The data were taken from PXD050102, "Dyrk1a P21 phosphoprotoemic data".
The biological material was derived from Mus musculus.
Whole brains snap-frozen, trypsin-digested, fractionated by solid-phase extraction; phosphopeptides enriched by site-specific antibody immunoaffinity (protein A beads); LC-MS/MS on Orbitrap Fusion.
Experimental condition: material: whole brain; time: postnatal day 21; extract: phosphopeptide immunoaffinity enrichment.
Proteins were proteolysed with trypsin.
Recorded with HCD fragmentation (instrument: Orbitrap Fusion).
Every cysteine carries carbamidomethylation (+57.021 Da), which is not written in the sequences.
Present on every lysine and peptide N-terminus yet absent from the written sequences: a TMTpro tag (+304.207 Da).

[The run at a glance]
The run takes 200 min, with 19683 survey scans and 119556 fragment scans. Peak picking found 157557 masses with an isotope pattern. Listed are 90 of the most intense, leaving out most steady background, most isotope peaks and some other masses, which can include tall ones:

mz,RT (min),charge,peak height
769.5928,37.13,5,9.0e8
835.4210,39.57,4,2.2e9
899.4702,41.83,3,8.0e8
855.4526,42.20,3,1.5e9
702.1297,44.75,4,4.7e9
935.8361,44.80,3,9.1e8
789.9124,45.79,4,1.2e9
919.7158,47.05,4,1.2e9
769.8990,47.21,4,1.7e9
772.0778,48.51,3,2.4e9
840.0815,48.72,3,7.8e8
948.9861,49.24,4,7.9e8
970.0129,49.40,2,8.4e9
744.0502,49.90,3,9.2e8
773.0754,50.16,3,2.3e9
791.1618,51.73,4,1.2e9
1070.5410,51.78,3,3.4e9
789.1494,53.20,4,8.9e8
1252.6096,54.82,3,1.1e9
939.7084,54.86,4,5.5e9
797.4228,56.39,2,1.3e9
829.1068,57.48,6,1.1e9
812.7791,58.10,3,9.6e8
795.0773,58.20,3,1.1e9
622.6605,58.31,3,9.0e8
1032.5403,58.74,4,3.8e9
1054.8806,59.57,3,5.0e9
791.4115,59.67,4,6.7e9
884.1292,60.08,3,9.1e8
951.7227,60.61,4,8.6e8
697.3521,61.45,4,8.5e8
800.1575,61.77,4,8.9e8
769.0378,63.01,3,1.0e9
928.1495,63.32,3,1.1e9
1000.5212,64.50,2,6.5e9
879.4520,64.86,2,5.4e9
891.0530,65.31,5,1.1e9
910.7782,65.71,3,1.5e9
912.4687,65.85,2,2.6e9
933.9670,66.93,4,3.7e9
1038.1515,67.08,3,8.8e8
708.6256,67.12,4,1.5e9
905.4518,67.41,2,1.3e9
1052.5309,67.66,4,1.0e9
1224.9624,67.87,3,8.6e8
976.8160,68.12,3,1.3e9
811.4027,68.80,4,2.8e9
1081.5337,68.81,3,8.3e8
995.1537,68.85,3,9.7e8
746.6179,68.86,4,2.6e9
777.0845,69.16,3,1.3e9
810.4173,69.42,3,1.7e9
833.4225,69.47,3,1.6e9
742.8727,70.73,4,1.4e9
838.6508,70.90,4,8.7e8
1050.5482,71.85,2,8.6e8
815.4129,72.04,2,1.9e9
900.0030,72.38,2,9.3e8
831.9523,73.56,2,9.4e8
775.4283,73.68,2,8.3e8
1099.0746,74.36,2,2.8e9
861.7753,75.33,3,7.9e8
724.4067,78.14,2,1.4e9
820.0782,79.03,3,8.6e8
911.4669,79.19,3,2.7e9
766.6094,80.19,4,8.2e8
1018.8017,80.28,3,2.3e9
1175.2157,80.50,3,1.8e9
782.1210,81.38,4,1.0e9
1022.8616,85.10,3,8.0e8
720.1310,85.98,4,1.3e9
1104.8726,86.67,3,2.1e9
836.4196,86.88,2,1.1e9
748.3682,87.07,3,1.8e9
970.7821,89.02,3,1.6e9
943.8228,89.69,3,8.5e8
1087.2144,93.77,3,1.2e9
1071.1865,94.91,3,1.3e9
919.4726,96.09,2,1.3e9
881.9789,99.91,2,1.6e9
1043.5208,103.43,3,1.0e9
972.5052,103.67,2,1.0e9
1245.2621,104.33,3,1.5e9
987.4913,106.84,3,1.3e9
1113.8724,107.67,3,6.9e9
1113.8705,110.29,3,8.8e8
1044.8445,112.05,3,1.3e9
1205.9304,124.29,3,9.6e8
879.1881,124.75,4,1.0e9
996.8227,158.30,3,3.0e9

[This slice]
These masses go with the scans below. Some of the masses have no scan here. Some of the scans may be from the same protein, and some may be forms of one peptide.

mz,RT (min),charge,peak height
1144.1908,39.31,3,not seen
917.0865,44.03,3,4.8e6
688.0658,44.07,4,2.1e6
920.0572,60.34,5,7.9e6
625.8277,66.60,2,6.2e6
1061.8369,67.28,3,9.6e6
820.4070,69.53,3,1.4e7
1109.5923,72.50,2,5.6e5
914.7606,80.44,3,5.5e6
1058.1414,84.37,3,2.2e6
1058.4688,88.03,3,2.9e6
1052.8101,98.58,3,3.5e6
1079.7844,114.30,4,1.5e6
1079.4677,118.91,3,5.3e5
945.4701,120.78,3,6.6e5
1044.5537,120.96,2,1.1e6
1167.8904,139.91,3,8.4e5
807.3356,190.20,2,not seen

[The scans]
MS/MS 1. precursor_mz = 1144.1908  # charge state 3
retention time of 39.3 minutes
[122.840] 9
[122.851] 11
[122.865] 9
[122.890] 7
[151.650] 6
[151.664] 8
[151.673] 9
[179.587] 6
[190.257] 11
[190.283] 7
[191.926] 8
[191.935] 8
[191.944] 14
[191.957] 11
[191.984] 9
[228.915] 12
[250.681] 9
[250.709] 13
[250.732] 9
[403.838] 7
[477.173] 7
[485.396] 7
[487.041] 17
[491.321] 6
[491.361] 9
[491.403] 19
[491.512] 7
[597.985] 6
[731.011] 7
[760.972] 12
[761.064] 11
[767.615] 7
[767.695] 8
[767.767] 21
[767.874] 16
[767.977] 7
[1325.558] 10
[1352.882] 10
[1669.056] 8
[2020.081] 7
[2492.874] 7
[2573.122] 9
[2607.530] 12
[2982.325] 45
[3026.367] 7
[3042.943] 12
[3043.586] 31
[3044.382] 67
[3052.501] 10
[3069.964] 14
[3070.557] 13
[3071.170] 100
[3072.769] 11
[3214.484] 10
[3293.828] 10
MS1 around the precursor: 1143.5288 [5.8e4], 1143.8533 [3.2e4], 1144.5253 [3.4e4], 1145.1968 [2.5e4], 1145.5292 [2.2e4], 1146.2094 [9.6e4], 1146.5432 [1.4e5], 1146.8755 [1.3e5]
Assignments: nothing assigned
Putative peptide: none found

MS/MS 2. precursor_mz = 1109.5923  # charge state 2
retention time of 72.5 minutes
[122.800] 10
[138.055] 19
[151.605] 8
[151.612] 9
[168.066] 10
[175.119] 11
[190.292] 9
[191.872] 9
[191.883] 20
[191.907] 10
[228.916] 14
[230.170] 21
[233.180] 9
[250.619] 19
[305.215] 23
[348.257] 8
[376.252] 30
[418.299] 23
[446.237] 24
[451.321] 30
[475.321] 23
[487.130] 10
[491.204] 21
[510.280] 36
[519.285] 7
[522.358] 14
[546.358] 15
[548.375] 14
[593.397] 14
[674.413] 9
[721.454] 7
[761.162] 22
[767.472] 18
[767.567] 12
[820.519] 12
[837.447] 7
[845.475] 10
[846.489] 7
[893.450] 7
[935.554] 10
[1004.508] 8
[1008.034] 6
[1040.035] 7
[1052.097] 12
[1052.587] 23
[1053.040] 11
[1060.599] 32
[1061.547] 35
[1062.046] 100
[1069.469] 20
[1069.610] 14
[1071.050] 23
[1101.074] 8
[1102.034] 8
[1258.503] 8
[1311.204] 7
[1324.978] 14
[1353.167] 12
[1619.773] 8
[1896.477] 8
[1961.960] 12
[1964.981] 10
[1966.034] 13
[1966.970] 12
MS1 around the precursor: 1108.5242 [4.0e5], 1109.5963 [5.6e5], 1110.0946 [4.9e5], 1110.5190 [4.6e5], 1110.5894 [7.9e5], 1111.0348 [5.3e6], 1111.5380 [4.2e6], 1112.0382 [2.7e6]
Assignments:
  451.321 y1 +K
  522.358 y2 +A
  593.397 y3 +A
  721.454 y4 +Q
  820.519 y5 +V
  935.554 y6 +D
  376.252 b1 +A
  475.321 b2 +V
  546.358 b3 +A
  674.413 b4 +Q
  845.475 b6 +GN
  348.257 a1
  1060.599 precursor-H3PO4^2+
  1101.074 precursor-NH3^2+
  305.215 tag ion
Putative peptide: AVAQGNLS[+79.9663]SADVQAAK
Estimated confidence: medium, 70%
Could also be: AVAQGNLSS[+79.9663]ADVQAAK (very low, 30%)
Localization is not certain.
Protein: Cytochrome b-c1 complex subunit 2, mitochondrial (Uqcrc2, Q9DB77)

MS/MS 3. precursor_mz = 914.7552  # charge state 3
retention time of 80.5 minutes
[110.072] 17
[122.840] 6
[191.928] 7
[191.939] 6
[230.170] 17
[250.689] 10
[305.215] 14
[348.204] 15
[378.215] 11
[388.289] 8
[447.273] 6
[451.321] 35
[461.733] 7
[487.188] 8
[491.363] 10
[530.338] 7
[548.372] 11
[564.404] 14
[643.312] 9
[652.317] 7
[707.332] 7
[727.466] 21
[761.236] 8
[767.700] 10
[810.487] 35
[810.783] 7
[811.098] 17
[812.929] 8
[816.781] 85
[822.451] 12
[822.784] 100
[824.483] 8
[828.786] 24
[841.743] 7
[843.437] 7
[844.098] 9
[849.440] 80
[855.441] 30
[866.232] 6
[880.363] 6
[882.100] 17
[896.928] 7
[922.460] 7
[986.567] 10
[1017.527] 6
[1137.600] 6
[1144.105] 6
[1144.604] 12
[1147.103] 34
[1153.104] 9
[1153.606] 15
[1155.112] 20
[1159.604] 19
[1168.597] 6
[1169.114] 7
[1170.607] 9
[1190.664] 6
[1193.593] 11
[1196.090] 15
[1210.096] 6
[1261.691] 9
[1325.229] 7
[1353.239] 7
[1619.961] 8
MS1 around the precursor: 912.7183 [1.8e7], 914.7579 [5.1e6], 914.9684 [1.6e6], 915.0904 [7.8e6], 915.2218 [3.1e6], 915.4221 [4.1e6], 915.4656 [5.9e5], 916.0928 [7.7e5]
Assignments:
  451.321 y1 +K
  564.404 y2 +L
  727.466 y3 +Y
  986.567 y5 +CV
  1190.664 y7 +GF
  1261.691 y8 +A
  812.929 y11^2+ +PHE
  530.338 b2-H3PO4
  882.100 precursor-H3PO4^3+
  110.072 imm H
  305.215 tag ion
Putative peptide: S[+79.9663]RS[+79.9663]RS[+79.9663]PHEAGFCVYLK
Estimated confidence: fairly high, 85%
Protein: RNA-binding protein 12 (Rbm12, Q8R4X3)

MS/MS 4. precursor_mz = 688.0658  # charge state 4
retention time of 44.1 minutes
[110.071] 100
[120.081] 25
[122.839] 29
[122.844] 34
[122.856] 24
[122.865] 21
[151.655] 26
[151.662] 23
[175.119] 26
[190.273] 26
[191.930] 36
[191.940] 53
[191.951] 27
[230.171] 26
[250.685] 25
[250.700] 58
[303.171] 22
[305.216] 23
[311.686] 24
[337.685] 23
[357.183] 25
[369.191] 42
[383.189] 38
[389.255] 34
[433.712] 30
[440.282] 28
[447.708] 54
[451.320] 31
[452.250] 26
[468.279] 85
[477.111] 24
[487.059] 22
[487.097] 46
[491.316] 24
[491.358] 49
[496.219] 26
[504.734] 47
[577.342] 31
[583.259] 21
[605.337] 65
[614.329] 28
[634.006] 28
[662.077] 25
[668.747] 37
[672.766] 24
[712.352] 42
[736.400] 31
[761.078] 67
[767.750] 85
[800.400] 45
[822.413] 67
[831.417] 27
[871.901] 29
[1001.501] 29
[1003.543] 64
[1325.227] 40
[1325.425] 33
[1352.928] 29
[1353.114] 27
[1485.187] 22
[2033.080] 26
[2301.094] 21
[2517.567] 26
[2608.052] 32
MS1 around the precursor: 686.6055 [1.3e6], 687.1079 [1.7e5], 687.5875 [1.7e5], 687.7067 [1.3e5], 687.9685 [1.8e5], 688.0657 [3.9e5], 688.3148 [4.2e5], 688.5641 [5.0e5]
Assignments:
  175.119 y1 +R
  389.255 y3 +TL
  468.279 b1 +Y
  605.337 b2 +H
  303.171 b2^2+
  383.189 b3^2+ +C
  447.708 b4^2+ +E
  504.734 b5^2+ +N
  822.413 y15-H3PO4^2+
  440.282 a1
  577.342 a2
  110.071 imm H
  305.216 tag ion
Putative peptide: YHCENPASCRSPTLST[+79.9663]DTLR
Estimated confidence: low, 45%
Could also be: YHCENPASCRS[+79.9663]PTLSTDTLR (very low, 35%); YHCENPAS[+79.9663]CRSPTLSTDTLR (very low, 5%)
Localization is not certain.
Protein: IQ motif and SEC7 domain-containing protein 3 (Iqsec3, Q3TES0)

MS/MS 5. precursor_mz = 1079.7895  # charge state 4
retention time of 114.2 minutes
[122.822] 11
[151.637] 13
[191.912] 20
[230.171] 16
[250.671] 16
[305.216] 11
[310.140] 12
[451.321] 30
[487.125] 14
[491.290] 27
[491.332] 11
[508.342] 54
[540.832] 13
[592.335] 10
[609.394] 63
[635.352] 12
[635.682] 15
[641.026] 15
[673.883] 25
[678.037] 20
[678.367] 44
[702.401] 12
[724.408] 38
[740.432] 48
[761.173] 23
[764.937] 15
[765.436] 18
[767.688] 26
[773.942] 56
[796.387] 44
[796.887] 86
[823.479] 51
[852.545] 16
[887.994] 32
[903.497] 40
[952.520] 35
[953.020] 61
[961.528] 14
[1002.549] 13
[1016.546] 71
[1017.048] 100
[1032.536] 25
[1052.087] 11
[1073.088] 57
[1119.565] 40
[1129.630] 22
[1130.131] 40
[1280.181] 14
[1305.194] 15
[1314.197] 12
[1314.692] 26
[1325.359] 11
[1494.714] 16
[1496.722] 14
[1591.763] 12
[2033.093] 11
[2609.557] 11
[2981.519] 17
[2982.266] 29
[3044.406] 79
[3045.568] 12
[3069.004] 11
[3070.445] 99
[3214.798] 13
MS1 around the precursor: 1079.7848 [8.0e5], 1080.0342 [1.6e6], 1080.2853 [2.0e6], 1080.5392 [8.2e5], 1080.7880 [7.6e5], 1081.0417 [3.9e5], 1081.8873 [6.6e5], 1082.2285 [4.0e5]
Assignments:
  451.321 y1 +K
  508.342 y2 +G
  609.394 y3 +T
  740.432 y4 +M
  903.497 y5 +Y
  1032.536 y6 +E
  1119.565 y7 +S
  1494.714 y10 +PDY
  1591.763 y11 +P
  796.387 y11^2+
  852.545 b2 +KD
  540.832 b4^2+ +ID
  673.883 b6^2+ +HE
  724.408 b7^2+ +T
  773.942 b8^2+ +V
  823.479 b9^2+ +V
  887.994 b10^2+ +E
  592.335 b10^3+
  952.520 b11^2+ +E
  635.352 b11^3+
  1016.546 b12^2+ +Q
  678.037 b12^3+
  1073.088 b13^2+ +I
  1129.630 b14^2+ +I
  764.937 b8-H2O^2+
  765.436 b8-NH3^2+
  1314.197 b18-H3PO4^2+
  310.140 internal PPD
  305.216 tag ion
  635.682 b11^3+ isotope
  678.367 b12^3+ isotope
  953.020 b11^2+ isotope
  1017.048 b12^2+ isotope
  1130.131 b14^2+ isotope
  1314.692 b18-H3PO4^2+ isotope
Putative peptide: KDIDHETVVEEQIIGENS[+79.9663]PPDYSEYMTGK
Estimated confidence: high, 99%
Protein: Transcriptional repressor protein YY1 (Yy1, Q00899)

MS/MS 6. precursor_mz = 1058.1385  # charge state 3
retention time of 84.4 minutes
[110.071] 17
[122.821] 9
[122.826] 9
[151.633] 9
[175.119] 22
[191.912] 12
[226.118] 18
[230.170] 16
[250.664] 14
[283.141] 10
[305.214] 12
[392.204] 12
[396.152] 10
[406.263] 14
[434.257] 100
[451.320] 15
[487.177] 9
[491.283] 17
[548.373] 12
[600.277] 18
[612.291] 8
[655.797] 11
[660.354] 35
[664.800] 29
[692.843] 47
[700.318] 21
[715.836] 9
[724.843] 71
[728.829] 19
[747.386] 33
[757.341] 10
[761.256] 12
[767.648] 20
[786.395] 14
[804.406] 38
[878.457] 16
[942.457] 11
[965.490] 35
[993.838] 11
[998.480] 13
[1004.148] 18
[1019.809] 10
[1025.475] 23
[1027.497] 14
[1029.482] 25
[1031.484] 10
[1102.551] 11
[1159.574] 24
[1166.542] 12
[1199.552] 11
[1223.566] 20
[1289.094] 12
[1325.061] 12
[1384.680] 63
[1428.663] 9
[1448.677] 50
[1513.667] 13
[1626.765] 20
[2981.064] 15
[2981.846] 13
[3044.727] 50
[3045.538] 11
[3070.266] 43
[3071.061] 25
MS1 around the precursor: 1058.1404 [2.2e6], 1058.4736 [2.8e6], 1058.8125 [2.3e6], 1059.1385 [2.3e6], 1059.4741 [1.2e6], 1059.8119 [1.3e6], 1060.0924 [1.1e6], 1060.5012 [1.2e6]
Assignments:
  175.119 y1 +R
  942.457 y8
  1029.482 y9 +S
  1166.542 y10 +H
  1223.566 y11 +G
  612.291 y11^2+
  1448.677 y13 +PQ
  724.843 y13^2+
  434.257 b1 +E
  660.354 b3 +PE
  747.386 b4 +S
  804.406 b5 +G
  1325.061 b24^2+
  878.457 y8-CH4SO
  965.490 y9-CH4SO
  1102.551 y10-CH4SO
  1159.574 y11-CH4SO
  1384.680 y13-CH4SO
  692.843 y13-CH4SO^2+
  715.836 y13-H2O^2+
  786.395 b5-H2O
  1027.497 b8-H3PO4
  1199.552 b10-H3PO4
  1513.667 b14-H3PO4
  1626.765 b15-H3PO4
  406.263 a1
  1025.475 precursor-H3PO4^3+
  226.118 internal PQ
  283.141 internal PQG
  110.071 imm H
  305.214 tag ion
Putative peptide: EPESGPGS[+79.9663]GDEAGGLPQGHSGTLM[+15.9949]MAFR
Estimated confidence: low, 55%
Could also be: EPESGPGS[+79.9663]GDEAGGLPQGHSGTLMM[+15.9949]AFR (low, 45%)
Localization is not certain.
Protein: IQ motif and SEC7 domain-containing protein 3 (Iqsec3, Q3TES0)

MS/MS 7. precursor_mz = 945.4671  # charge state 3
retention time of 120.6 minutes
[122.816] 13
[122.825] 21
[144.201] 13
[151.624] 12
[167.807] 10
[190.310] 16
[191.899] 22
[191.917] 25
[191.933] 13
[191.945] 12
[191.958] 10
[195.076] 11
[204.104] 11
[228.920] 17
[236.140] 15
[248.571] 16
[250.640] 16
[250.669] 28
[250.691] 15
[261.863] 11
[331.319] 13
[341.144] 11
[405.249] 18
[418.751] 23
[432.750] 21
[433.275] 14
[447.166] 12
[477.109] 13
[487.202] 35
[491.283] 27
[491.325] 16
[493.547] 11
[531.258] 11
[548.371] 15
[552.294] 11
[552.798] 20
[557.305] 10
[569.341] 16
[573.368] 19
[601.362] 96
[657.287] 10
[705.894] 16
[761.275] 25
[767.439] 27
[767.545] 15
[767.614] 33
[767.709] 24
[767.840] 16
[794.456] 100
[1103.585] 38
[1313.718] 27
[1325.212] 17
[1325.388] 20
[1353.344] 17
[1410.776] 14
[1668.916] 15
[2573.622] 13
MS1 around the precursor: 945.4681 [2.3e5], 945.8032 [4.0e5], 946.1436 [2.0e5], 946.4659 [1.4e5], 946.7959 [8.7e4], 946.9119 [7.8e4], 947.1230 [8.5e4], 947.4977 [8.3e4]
Assignments:
  569.341 y5
  794.456 y7 +PQ
  1103.585 y10 +PPD
  552.294 y10^2+
  1313.718 y12 +PL
  1410.776 y13 +P
  705.894 y13^2+
  433.275 b2 +GA
  601.362 b4 +PA
  767.439 b6-H3PO4
  573.368 a4
  341.144 internal DPQ
  405.249 internal PPPL
Putative peptide: GAPAPS[+79.9663]PPTS[+79.9663]PPPLPPDPQPSPLR
Estimated confidence: medium, 80%
Could also be: GAPAPS[+79.9663]PPT[+79.9663]SPPPLPPDPQPSPLR (very low, 10%)
Localization is not certain.
Protein: IQ motif and SEC7 domain-containing protein 3 (Iqsec3, Q3TES0)

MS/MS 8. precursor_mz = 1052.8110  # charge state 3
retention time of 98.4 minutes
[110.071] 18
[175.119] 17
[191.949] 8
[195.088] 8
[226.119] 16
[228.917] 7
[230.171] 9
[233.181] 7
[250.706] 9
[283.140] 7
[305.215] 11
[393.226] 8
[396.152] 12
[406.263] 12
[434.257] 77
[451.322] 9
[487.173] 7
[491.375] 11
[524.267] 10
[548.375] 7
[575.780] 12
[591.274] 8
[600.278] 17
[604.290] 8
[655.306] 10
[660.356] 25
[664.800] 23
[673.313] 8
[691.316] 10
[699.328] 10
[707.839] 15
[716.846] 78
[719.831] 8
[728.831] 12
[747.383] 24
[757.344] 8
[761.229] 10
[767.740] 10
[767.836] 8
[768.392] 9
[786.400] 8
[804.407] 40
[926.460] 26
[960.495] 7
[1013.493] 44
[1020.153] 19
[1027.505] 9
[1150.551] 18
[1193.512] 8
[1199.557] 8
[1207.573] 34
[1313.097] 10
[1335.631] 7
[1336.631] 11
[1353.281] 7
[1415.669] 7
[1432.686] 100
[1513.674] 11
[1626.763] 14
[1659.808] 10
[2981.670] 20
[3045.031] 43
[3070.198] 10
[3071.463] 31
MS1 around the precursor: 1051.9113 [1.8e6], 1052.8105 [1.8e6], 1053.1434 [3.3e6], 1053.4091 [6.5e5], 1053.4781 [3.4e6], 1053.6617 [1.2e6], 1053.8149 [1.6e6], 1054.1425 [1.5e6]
Assignments:
  175.119 y1 +R
  393.226 y3 +AF
  524.267 y4 +M
  655.306 y5 +M
  768.392 y6 +L
  926.460 y8 +GT
  1013.493 y9 +S
  1150.551 y10 +H
  575.780 y10^2+
  1207.573 y11 +G
  604.290 y11^2+
  1335.631 y12 +Q
  1432.686 y13 +P
  716.846 y13^2+
  1659.808 y16 +GGL
  434.257 b1 +E
  660.356 b3 +PE
  747.383 b4 +S
  804.407 b5 +G
  1415.669 y13-NH3
  707.839 y13-H2O^2+
  1313.097 y27-H3PO4^2+
  786.400 b5-H2O
  1027.505 b8-H3PO4
  1199.557 b10-H3PO4
  1513.674 b14-H3PO4
  1626.763 b15-H3PO4
  406.263 a1
  1020.153 precursor-H3PO4^3+
  195.088 internal GH
  226.119 internal PQ
  283.140 internal PQG
  110.071 imm H
  305.215 tag ion
  1336.631 y12 isotope
Putative peptide: EPESGPGS[+79.9663]GDEAGGLPQGHSGTLMMAFR
Estimated confidence: high, 99%
Protein: IQ motif and SEC7 domain-containing protein 3 (Iqsec3, Q3TES0)

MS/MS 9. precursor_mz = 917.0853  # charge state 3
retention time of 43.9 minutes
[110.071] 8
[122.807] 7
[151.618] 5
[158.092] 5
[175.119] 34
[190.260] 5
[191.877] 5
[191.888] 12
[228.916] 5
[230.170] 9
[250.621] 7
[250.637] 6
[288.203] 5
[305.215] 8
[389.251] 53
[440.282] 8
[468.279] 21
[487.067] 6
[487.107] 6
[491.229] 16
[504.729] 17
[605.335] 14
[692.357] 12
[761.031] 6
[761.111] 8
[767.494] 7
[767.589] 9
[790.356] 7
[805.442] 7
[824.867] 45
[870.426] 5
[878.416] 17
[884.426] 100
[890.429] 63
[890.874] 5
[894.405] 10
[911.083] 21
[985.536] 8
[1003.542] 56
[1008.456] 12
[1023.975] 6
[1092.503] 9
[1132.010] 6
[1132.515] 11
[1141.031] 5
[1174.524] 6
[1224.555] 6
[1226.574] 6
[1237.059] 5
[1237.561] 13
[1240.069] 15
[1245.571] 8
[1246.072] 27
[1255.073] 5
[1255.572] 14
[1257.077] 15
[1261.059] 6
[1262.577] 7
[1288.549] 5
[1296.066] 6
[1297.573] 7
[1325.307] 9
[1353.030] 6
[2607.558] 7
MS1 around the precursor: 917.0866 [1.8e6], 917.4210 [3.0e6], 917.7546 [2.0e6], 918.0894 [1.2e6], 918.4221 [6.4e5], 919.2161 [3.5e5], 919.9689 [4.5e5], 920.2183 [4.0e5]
Assignments:
  175.119 y1 +R
  288.203 y2 +L
  389.251 y3 +T
  692.357 y6 +STD
  805.442 y7 +L
  1003.542 y9 +PT
  468.279 b1 +Y
  605.335 b2 +H
  894.405 b4 +CE
  1008.456 b5 +N
  504.729 b5^2+
  790.356 b10^2+
  158.092 y1-NH3
  985.536 y9-H2O
  1092.503 y19-H3PO4^2+
  1245.571 b8-H2O
  824.867 b11-H3PO4^2+
  1023.975 b15-H3PO4^2+
  1132.010 b17-H3PO4^2+
  440.282 a1
  884.426 precursor-H3PO4^3+
  911.083 precursor-H2O^3+
  110.071 imm H
  305.215 tag ion
  1132.515 b17-H3PO4^2+ isotope
Putative peptide: YHCENPASCRS[+79.9663]PTLSTDTLR
Estimated confidence: high, 98%
Protein: IQ motif and SEC7 domain-containing protein 3 (Iqsec3, Q3TES0)

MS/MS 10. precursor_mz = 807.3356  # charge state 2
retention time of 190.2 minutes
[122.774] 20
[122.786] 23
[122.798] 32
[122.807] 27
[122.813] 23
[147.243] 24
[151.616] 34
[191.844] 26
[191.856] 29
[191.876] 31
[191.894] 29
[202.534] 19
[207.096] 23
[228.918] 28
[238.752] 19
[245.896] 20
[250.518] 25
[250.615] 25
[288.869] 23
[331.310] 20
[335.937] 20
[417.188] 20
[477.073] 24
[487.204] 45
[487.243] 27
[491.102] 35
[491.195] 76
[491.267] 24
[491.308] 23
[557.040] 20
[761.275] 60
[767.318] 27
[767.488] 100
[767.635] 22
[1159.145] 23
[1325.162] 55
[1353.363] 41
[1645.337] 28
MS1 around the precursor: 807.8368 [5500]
Assignments: nothing assigned
Putative peptide: unassigned

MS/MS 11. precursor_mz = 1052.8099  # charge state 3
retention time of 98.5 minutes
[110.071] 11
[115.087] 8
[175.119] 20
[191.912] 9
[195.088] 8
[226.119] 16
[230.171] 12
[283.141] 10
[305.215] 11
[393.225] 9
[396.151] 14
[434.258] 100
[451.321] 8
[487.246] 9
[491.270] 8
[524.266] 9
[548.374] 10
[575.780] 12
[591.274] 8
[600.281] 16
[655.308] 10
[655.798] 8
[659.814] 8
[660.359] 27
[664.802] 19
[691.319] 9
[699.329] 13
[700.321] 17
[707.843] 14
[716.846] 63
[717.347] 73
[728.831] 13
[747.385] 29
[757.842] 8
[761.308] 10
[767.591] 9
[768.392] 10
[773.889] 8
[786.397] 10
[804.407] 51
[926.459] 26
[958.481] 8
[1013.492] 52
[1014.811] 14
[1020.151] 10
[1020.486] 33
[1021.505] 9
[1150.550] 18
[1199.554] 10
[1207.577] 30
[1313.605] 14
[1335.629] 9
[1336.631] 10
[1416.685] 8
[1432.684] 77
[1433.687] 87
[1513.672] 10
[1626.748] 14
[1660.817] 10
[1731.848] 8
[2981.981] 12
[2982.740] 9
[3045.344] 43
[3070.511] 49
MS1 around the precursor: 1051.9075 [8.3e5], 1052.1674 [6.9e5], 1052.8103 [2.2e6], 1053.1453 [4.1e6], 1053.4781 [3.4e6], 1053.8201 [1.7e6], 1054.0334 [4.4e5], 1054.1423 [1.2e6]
The same precursor as scan 8 and at about the same time. Shared peaks include that scan's y8, y9, y10, y10^2+, y11, y12, y13 and y13^2+.
Assignments:
  175.119 y1 +R
  393.225 y3 +AF
  524.266 y4 +M
  655.308 y5 +M
  768.392 y6 +L
  926.459 y8 +GT
  1013.492 y9 +S
  1150.550 y10 +H
  575.780 y10^2+
  1207.577 y11 +G
  1335.629 y12 +Q
  1432.684 y13 +P
  716.846 y13^2+
  434.258 b1 +E
  660.359 b3 +PE
  747.385 b4 +S
  804.407 b5 +G
  958.481 b7 +PG
  707.843 y13-H2O^2+
  786.397 b5-H2O
  1199.554 b10-H3PO4
  1513.672 b14-H3PO4
  1626.748 b15-H3PO4
  1020.151 precursor-H3PO4^3+
  195.088 internal GH
  226.119 internal PQ
  283.141 internal PQG
  110.071 imm H
  305.215 tag ion
  717.347 y13^2+ isotope
  1020.486 precursor-H3PO4^3+ isotope
  1336.631 y12 isotope
  1433.687 y13 isotope
Putative peptide: EPESGPGS[+79.9663]GDEAGGLPQGHSGTLMMAFR
Estimated confidence: high, 99%
Protein: IQ motif and SEC7 domain-containing protein 3 (Iqsec3, Q3TES0)

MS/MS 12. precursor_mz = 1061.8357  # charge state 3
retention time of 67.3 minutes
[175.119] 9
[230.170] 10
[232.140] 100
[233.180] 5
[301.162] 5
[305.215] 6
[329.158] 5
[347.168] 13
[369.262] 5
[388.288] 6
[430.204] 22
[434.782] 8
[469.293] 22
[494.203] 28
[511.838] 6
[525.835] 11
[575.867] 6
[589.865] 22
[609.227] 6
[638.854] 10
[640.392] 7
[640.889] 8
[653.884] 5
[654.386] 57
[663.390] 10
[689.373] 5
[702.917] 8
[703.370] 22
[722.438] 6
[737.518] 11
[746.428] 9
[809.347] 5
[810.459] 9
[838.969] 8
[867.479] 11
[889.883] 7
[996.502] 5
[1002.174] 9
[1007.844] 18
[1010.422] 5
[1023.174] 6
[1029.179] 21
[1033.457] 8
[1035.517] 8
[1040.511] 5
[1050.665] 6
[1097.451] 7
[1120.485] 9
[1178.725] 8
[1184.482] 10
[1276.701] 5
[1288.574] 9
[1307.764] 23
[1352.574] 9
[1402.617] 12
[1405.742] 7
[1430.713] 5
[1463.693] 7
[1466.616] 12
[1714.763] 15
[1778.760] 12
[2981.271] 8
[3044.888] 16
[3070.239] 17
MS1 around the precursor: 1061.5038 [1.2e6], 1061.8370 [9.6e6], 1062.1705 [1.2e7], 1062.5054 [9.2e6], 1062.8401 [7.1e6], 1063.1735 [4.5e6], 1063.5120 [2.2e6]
Assignments:
  175.119 y1 +R
  1288.574 y11
  1778.760 y15
  889.883 y15^2+
  1714.763 y15-CH4SO
  1033.457 b15-H2O^2+
Putative peptide: MT[+79.9663]AHLPQEISSRCSTTNIM[+15.9949]EPHSR
Estimated confidence: low, 40%
Protein: Stearoyl-CoA desaturase 4 (Scd4, Q6T707), if the peptide is right

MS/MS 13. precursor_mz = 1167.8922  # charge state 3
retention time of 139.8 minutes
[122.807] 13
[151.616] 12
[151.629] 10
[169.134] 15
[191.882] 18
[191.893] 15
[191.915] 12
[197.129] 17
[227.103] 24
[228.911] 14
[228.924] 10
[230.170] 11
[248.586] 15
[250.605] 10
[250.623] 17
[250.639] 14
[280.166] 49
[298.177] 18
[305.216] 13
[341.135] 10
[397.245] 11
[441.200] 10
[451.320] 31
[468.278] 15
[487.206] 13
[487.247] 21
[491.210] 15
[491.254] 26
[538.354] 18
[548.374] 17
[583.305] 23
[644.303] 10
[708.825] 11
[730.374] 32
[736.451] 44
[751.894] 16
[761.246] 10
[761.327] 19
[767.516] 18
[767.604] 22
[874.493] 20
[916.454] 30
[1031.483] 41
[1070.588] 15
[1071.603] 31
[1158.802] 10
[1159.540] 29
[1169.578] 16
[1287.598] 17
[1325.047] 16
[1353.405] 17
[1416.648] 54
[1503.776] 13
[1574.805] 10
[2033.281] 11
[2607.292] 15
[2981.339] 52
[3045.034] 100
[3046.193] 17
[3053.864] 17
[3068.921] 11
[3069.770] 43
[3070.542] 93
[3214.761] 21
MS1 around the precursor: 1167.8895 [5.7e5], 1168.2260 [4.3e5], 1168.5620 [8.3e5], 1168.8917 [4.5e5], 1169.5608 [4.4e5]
Assignments:
  451.320 y1 +K
  538.354 y2 +S
  736.451 y4 +PT
  468.278 b1 +Y
  583.305 b2 +D
  730.374 b3 +F
  916.454 b4 +W
  1031.483 b5 +D
  1159.540 b6 +Q
  1287.598 b7 +Q
  1416.648 b8 +E
  280.166 internal PVT-H2O
  298.177 internal PVT
  397.245 internal PVTV
  441.200 internal PEVD
  305.216 tag ion
Putative peptide: YDFWDQQEPVTVAPEVDTSSS[+79.9663]PTSK
Estimated confidence: low, 55%
Could also be: YDFWDQQEPVTVAPEVDTSS[+79.9663]SPTSK (very low, 15%); YDFWDQQEPVTVAPEVDTS[+79.9663]SSPTSK (very low, 10%); YDFWDQQEPVTVAPEVDT[+79.9663]SSSPTSK (very low, 5%)
Localization is not certain.
Protein: Kinesin family member 13B (Kif13b, A0A286YCV9)

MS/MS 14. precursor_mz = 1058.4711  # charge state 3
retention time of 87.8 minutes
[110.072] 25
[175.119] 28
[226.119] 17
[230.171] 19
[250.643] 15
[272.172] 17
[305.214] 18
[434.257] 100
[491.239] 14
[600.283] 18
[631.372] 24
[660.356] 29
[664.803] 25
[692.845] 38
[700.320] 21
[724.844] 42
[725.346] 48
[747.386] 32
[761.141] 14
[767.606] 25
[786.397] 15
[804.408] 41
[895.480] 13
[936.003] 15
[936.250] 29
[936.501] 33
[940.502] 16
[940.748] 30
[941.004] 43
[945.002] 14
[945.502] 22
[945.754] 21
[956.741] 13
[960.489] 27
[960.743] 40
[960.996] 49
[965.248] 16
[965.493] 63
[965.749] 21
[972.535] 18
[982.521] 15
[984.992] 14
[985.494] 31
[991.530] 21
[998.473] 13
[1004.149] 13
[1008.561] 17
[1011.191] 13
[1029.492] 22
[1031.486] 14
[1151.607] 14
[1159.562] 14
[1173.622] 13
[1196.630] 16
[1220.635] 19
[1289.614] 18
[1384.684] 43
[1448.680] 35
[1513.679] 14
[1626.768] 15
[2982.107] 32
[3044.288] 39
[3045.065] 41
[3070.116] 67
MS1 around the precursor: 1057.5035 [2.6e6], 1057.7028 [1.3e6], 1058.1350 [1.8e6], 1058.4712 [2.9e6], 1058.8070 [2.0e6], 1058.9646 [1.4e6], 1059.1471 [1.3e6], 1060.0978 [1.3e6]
Assignments:
  175.119 y1 +R
  1029.492 y9
  1448.680 y13
  724.844 y13^2+
  434.257 b1 +E
  660.356 b3 +PE
  747.386 b4 +S
  804.408 b5 +G
  965.493 y9-CH4SO
  1159.562 y11-CH4SO
  1384.684 y13-CH4SO
  692.845 y13-CH4SO^2+
  786.397 b5-H2O
  1513.679 b14-H3PO4
  1626.768 b15-H3PO4
  110.072 imm H
  305.214 tag ion
  725.346 y13^2+ isotope
Putative peptide: EPESGPGS[+79.9663]GDEAGGLPQGHSGTLM[+15.9949]MAFR picked at isotope +1
Estimated confidence: low, 45%
Could also be: EPESGPGS[+79.9663]GDEAGGLPQGHSGTLMM[+15.9949]AFR picked at isotope +1 (low, 45%)
Localization is not certain.
Protein: IQ motif and SEC7 domain-containing protein 3 (Iqsec3, Q3TES0)

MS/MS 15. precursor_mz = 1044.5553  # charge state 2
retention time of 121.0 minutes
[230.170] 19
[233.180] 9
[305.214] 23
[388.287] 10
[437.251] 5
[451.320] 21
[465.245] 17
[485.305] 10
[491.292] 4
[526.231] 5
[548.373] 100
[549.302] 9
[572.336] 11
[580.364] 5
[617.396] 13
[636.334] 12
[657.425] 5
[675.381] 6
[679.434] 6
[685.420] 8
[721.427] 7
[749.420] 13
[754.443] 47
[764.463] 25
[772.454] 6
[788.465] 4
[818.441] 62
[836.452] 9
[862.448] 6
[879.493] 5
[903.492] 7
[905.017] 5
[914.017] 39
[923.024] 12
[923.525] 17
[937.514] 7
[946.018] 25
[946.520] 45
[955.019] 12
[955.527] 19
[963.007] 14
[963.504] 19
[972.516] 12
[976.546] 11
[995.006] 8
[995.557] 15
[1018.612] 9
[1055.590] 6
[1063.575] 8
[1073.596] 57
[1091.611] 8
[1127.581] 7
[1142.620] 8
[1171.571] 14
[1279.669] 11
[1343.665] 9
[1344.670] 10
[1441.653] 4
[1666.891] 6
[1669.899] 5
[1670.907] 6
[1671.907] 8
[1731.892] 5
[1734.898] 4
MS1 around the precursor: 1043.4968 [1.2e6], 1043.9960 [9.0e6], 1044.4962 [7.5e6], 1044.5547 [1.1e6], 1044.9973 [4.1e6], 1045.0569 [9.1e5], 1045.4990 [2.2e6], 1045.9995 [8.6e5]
Assignments:
  451.320 y1 +K
  580.364 y2 +E
  679.434 y3 +V
  1018.612 y6 +PLE
  465.245 b1 +C
  675.381 b3 +PL
  788.465 b4 +L
  903.492 b5 +D
  972.516 b6-H3PO4
  437.251 a1
  995.557 precursor-H3PO4^2+
  305.214 tag ion
Putative peptide: CPLLDS[+79.9663]PLEVEK
Estimated confidence: fairly high, 90%
Protein: Sialidase-3 (Neu3, Q9JMH7)

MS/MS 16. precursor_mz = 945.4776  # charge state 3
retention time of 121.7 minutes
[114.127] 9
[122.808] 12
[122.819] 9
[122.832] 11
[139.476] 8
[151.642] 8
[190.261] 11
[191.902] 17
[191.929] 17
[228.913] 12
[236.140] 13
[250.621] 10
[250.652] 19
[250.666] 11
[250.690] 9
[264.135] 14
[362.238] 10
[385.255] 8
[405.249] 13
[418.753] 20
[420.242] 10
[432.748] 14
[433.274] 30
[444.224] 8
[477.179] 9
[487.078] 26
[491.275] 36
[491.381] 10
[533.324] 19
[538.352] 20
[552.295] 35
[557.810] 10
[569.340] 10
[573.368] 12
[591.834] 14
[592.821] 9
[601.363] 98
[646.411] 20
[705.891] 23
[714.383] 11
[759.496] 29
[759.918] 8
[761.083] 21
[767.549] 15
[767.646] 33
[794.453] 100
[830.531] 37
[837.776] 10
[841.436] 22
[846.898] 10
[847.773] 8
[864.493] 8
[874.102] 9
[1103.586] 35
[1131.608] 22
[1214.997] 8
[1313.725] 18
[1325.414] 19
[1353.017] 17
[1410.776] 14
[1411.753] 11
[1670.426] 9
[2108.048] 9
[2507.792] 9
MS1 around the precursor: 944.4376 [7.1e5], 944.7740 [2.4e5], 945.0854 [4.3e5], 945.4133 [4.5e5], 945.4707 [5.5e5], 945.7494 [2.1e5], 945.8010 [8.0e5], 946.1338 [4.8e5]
Assignments:
  385.255 y3 +PLR
  569.340 y5 +PS
  794.453 y7 +PQ
  1103.586 y10 +PPD
  552.295 y10^2+
  1313.725 y12 +PL
  1410.776 y13 +P
  705.891 y13^2+
  362.238 b1 +G
  433.274 b2 +A
  601.363 b4 +PA
  864.493 b7-H3PO4
  573.368 a4
  405.249 internal PPPL
Putative peptide: GAPAPS[+79.9663]PPTS[+79.9663]PPPLPPDPQPSPLR
Estimated confidence: medium, 80%
Could also be: GAPAPS[+79.9663]PPT[+79.9663]SPPPLPPDPQPSPLR (very low, 10%)
Localization is not certain.
Protein: IQ motif and SEC7 domain-containing protein 3 (Iqsec3, Q3TES0)

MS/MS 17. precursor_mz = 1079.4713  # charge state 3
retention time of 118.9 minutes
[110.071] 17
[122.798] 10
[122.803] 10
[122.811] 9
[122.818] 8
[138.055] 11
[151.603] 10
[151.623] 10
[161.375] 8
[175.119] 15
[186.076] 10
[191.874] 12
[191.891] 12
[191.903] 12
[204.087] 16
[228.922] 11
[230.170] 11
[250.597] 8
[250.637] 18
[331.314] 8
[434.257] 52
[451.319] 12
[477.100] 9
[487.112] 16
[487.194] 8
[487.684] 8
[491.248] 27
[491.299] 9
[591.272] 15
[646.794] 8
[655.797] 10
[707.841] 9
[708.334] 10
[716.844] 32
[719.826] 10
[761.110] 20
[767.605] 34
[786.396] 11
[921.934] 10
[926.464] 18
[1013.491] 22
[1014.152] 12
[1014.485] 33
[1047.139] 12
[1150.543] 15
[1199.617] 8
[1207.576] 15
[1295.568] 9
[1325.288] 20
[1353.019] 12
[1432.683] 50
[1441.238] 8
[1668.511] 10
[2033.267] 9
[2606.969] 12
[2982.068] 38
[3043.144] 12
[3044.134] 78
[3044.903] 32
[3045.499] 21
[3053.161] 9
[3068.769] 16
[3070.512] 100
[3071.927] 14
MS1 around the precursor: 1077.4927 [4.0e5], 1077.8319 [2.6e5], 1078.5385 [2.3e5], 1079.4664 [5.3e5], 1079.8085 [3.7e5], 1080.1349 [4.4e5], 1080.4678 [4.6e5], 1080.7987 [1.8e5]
Compared with scan 8, this peptide measures about 79.98 Da heavier. Shared peaks include scan 8's b1, y1, y8, y9, y10, y11, y13 and y13^2+.
Assignments:
  175.119 y1 +R
  926.464 y8
  1013.491 y9 +S
  1150.543 y10 +H
  1207.576 y11 +G
  1432.683 y13 +PQ
  716.844 y13^2+
  434.257 b1 +E
  707.841 y13-H2O^2+
  708.334 y13-NH3^2+
  921.934 y18-NH3^2+
  786.396 b5-H3PO4
  110.071 imm H
Putative peptide: EPES[+79.9663]GPGS[+79.9663]GDEAGGLPQGHSGTLMMAFR
Estimated confidence: fairly high, 90%
Protein: IQ motif and SEC7 domain-containing protein 3 (Iqsec3, Q3TES0)

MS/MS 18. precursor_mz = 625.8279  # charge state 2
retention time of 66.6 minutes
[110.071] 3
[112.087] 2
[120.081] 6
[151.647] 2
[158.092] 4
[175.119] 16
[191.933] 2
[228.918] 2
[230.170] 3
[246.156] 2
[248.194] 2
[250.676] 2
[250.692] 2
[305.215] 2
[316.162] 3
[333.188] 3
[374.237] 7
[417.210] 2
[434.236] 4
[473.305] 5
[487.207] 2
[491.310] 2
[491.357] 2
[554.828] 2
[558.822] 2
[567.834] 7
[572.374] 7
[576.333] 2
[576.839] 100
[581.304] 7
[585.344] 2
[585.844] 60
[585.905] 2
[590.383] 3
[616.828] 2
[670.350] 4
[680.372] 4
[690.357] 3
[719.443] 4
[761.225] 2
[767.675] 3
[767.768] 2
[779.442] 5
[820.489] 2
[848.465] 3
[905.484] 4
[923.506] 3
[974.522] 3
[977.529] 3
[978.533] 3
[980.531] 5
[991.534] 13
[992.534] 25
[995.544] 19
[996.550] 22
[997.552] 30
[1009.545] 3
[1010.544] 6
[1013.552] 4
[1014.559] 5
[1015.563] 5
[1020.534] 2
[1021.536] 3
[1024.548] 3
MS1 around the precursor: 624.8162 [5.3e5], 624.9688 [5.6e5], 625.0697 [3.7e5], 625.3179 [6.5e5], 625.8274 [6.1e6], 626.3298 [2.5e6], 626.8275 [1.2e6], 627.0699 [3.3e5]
Assignments:
  175.119 y1 +R
  246.156 y2 +A
  333.188 y3 +S
  434.236 y4 +T
  581.304 y5 +F
  680.372 y6 +V
  779.442 y7 +V
  670.350 b3 +S[+79.9663]VV
  158.092 y1-NH3
  316.162 y3-NH3
  417.210 y4-NH3
  473.305 b2-H3PO4
  572.374 b3-H3PO4
  719.443 b4-H3PO4
  820.489 b5-H3PO4
  576.839 precursor-H3PO4^2+
  616.828 precursor-H2O^2+
  112.087 imm R-NH3
  120.081 imm F
  305.215 tag ion
Putative peptide: S[+79.9663]VVFTSAR
Estimated confidence: high, 99%
Protein: Carbonic anhydrase 14 (Ca14, Q9WVT6)

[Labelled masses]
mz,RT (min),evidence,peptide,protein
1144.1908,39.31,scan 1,unknown,-
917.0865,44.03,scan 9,YHCENPASCRS[+79.9663]PTLSTDTLR,Iqsec3
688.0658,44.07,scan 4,YHCENPASCRSPTLST[+79.9663]DTLR (site uncertain),Iqsec3
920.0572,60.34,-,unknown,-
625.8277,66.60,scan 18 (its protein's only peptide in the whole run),S[+79.9663]VVFTSAR,Ca14 (rests on one peptide)
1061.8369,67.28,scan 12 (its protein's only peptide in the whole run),MT[+79.9663]AHLPQEISSRCSTTNIM[+15.9949]EPHSR (only a guess),"Scd4, if the peptide is right (rests on one peptide)"
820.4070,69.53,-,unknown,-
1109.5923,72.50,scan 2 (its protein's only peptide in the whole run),AVAQGNLS[+79.9663]SADVQAAK (site uncertain),Uqcrc2 (rests on one peptide)
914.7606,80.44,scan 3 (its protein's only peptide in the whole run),S[+79.9663]RS[+79.9663]RS[+79.9663]PHEAGFCVYLK,Rbm12 (rests on one peptide)
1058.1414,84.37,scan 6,EPESGPGS[+79.9663]GDEAGGLPQGHSGTLM[+15.9949]MAFR (site uncertain),Iqsec3
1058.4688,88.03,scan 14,EPESGPGS[+79.9663]GDEAGGLPQGHSGTLM[+15.9949]MAFR picked at isotope +1 (site uncertain),Iqsec3
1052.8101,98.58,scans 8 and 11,EPESGPGS[+79.9663]GDEAGGLPQGHSGTLMMAFR,Iqsec3
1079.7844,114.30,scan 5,KDIDHETVVEEQIIGENS[+79.9663]PPDYSEYMTGK,Yy1
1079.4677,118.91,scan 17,EPES[+79.9663]GPGS[+79.9663]GDEAGGLPQGHSGTLMMAFR,Iqsec3
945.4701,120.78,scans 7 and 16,GAPAPS[+79.9663]PPTS[+79.9663]PPPLPPDPQPSPLR (site uncertain),Iqsec3
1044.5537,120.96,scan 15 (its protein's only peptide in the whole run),CPLLDS[+79.9663]PLEVEK,Neu3 (rests on one peptide)
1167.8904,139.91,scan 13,YDFWDQQEPVTVAPEVDTSSS[+79.9663]PTSK (site uncertain),Kif13b
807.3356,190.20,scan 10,unknown,-

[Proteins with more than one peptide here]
- Scans 4, 6, 7, 8, 9, 11, 14, 16 and 17: 3 peptides of IQ motif and SEC7 domain-containing protein 3 (Iqsec3, Q3TES0). These scans cover residues 454-481, 636-655 and 1063-1086 of its 1195 residues.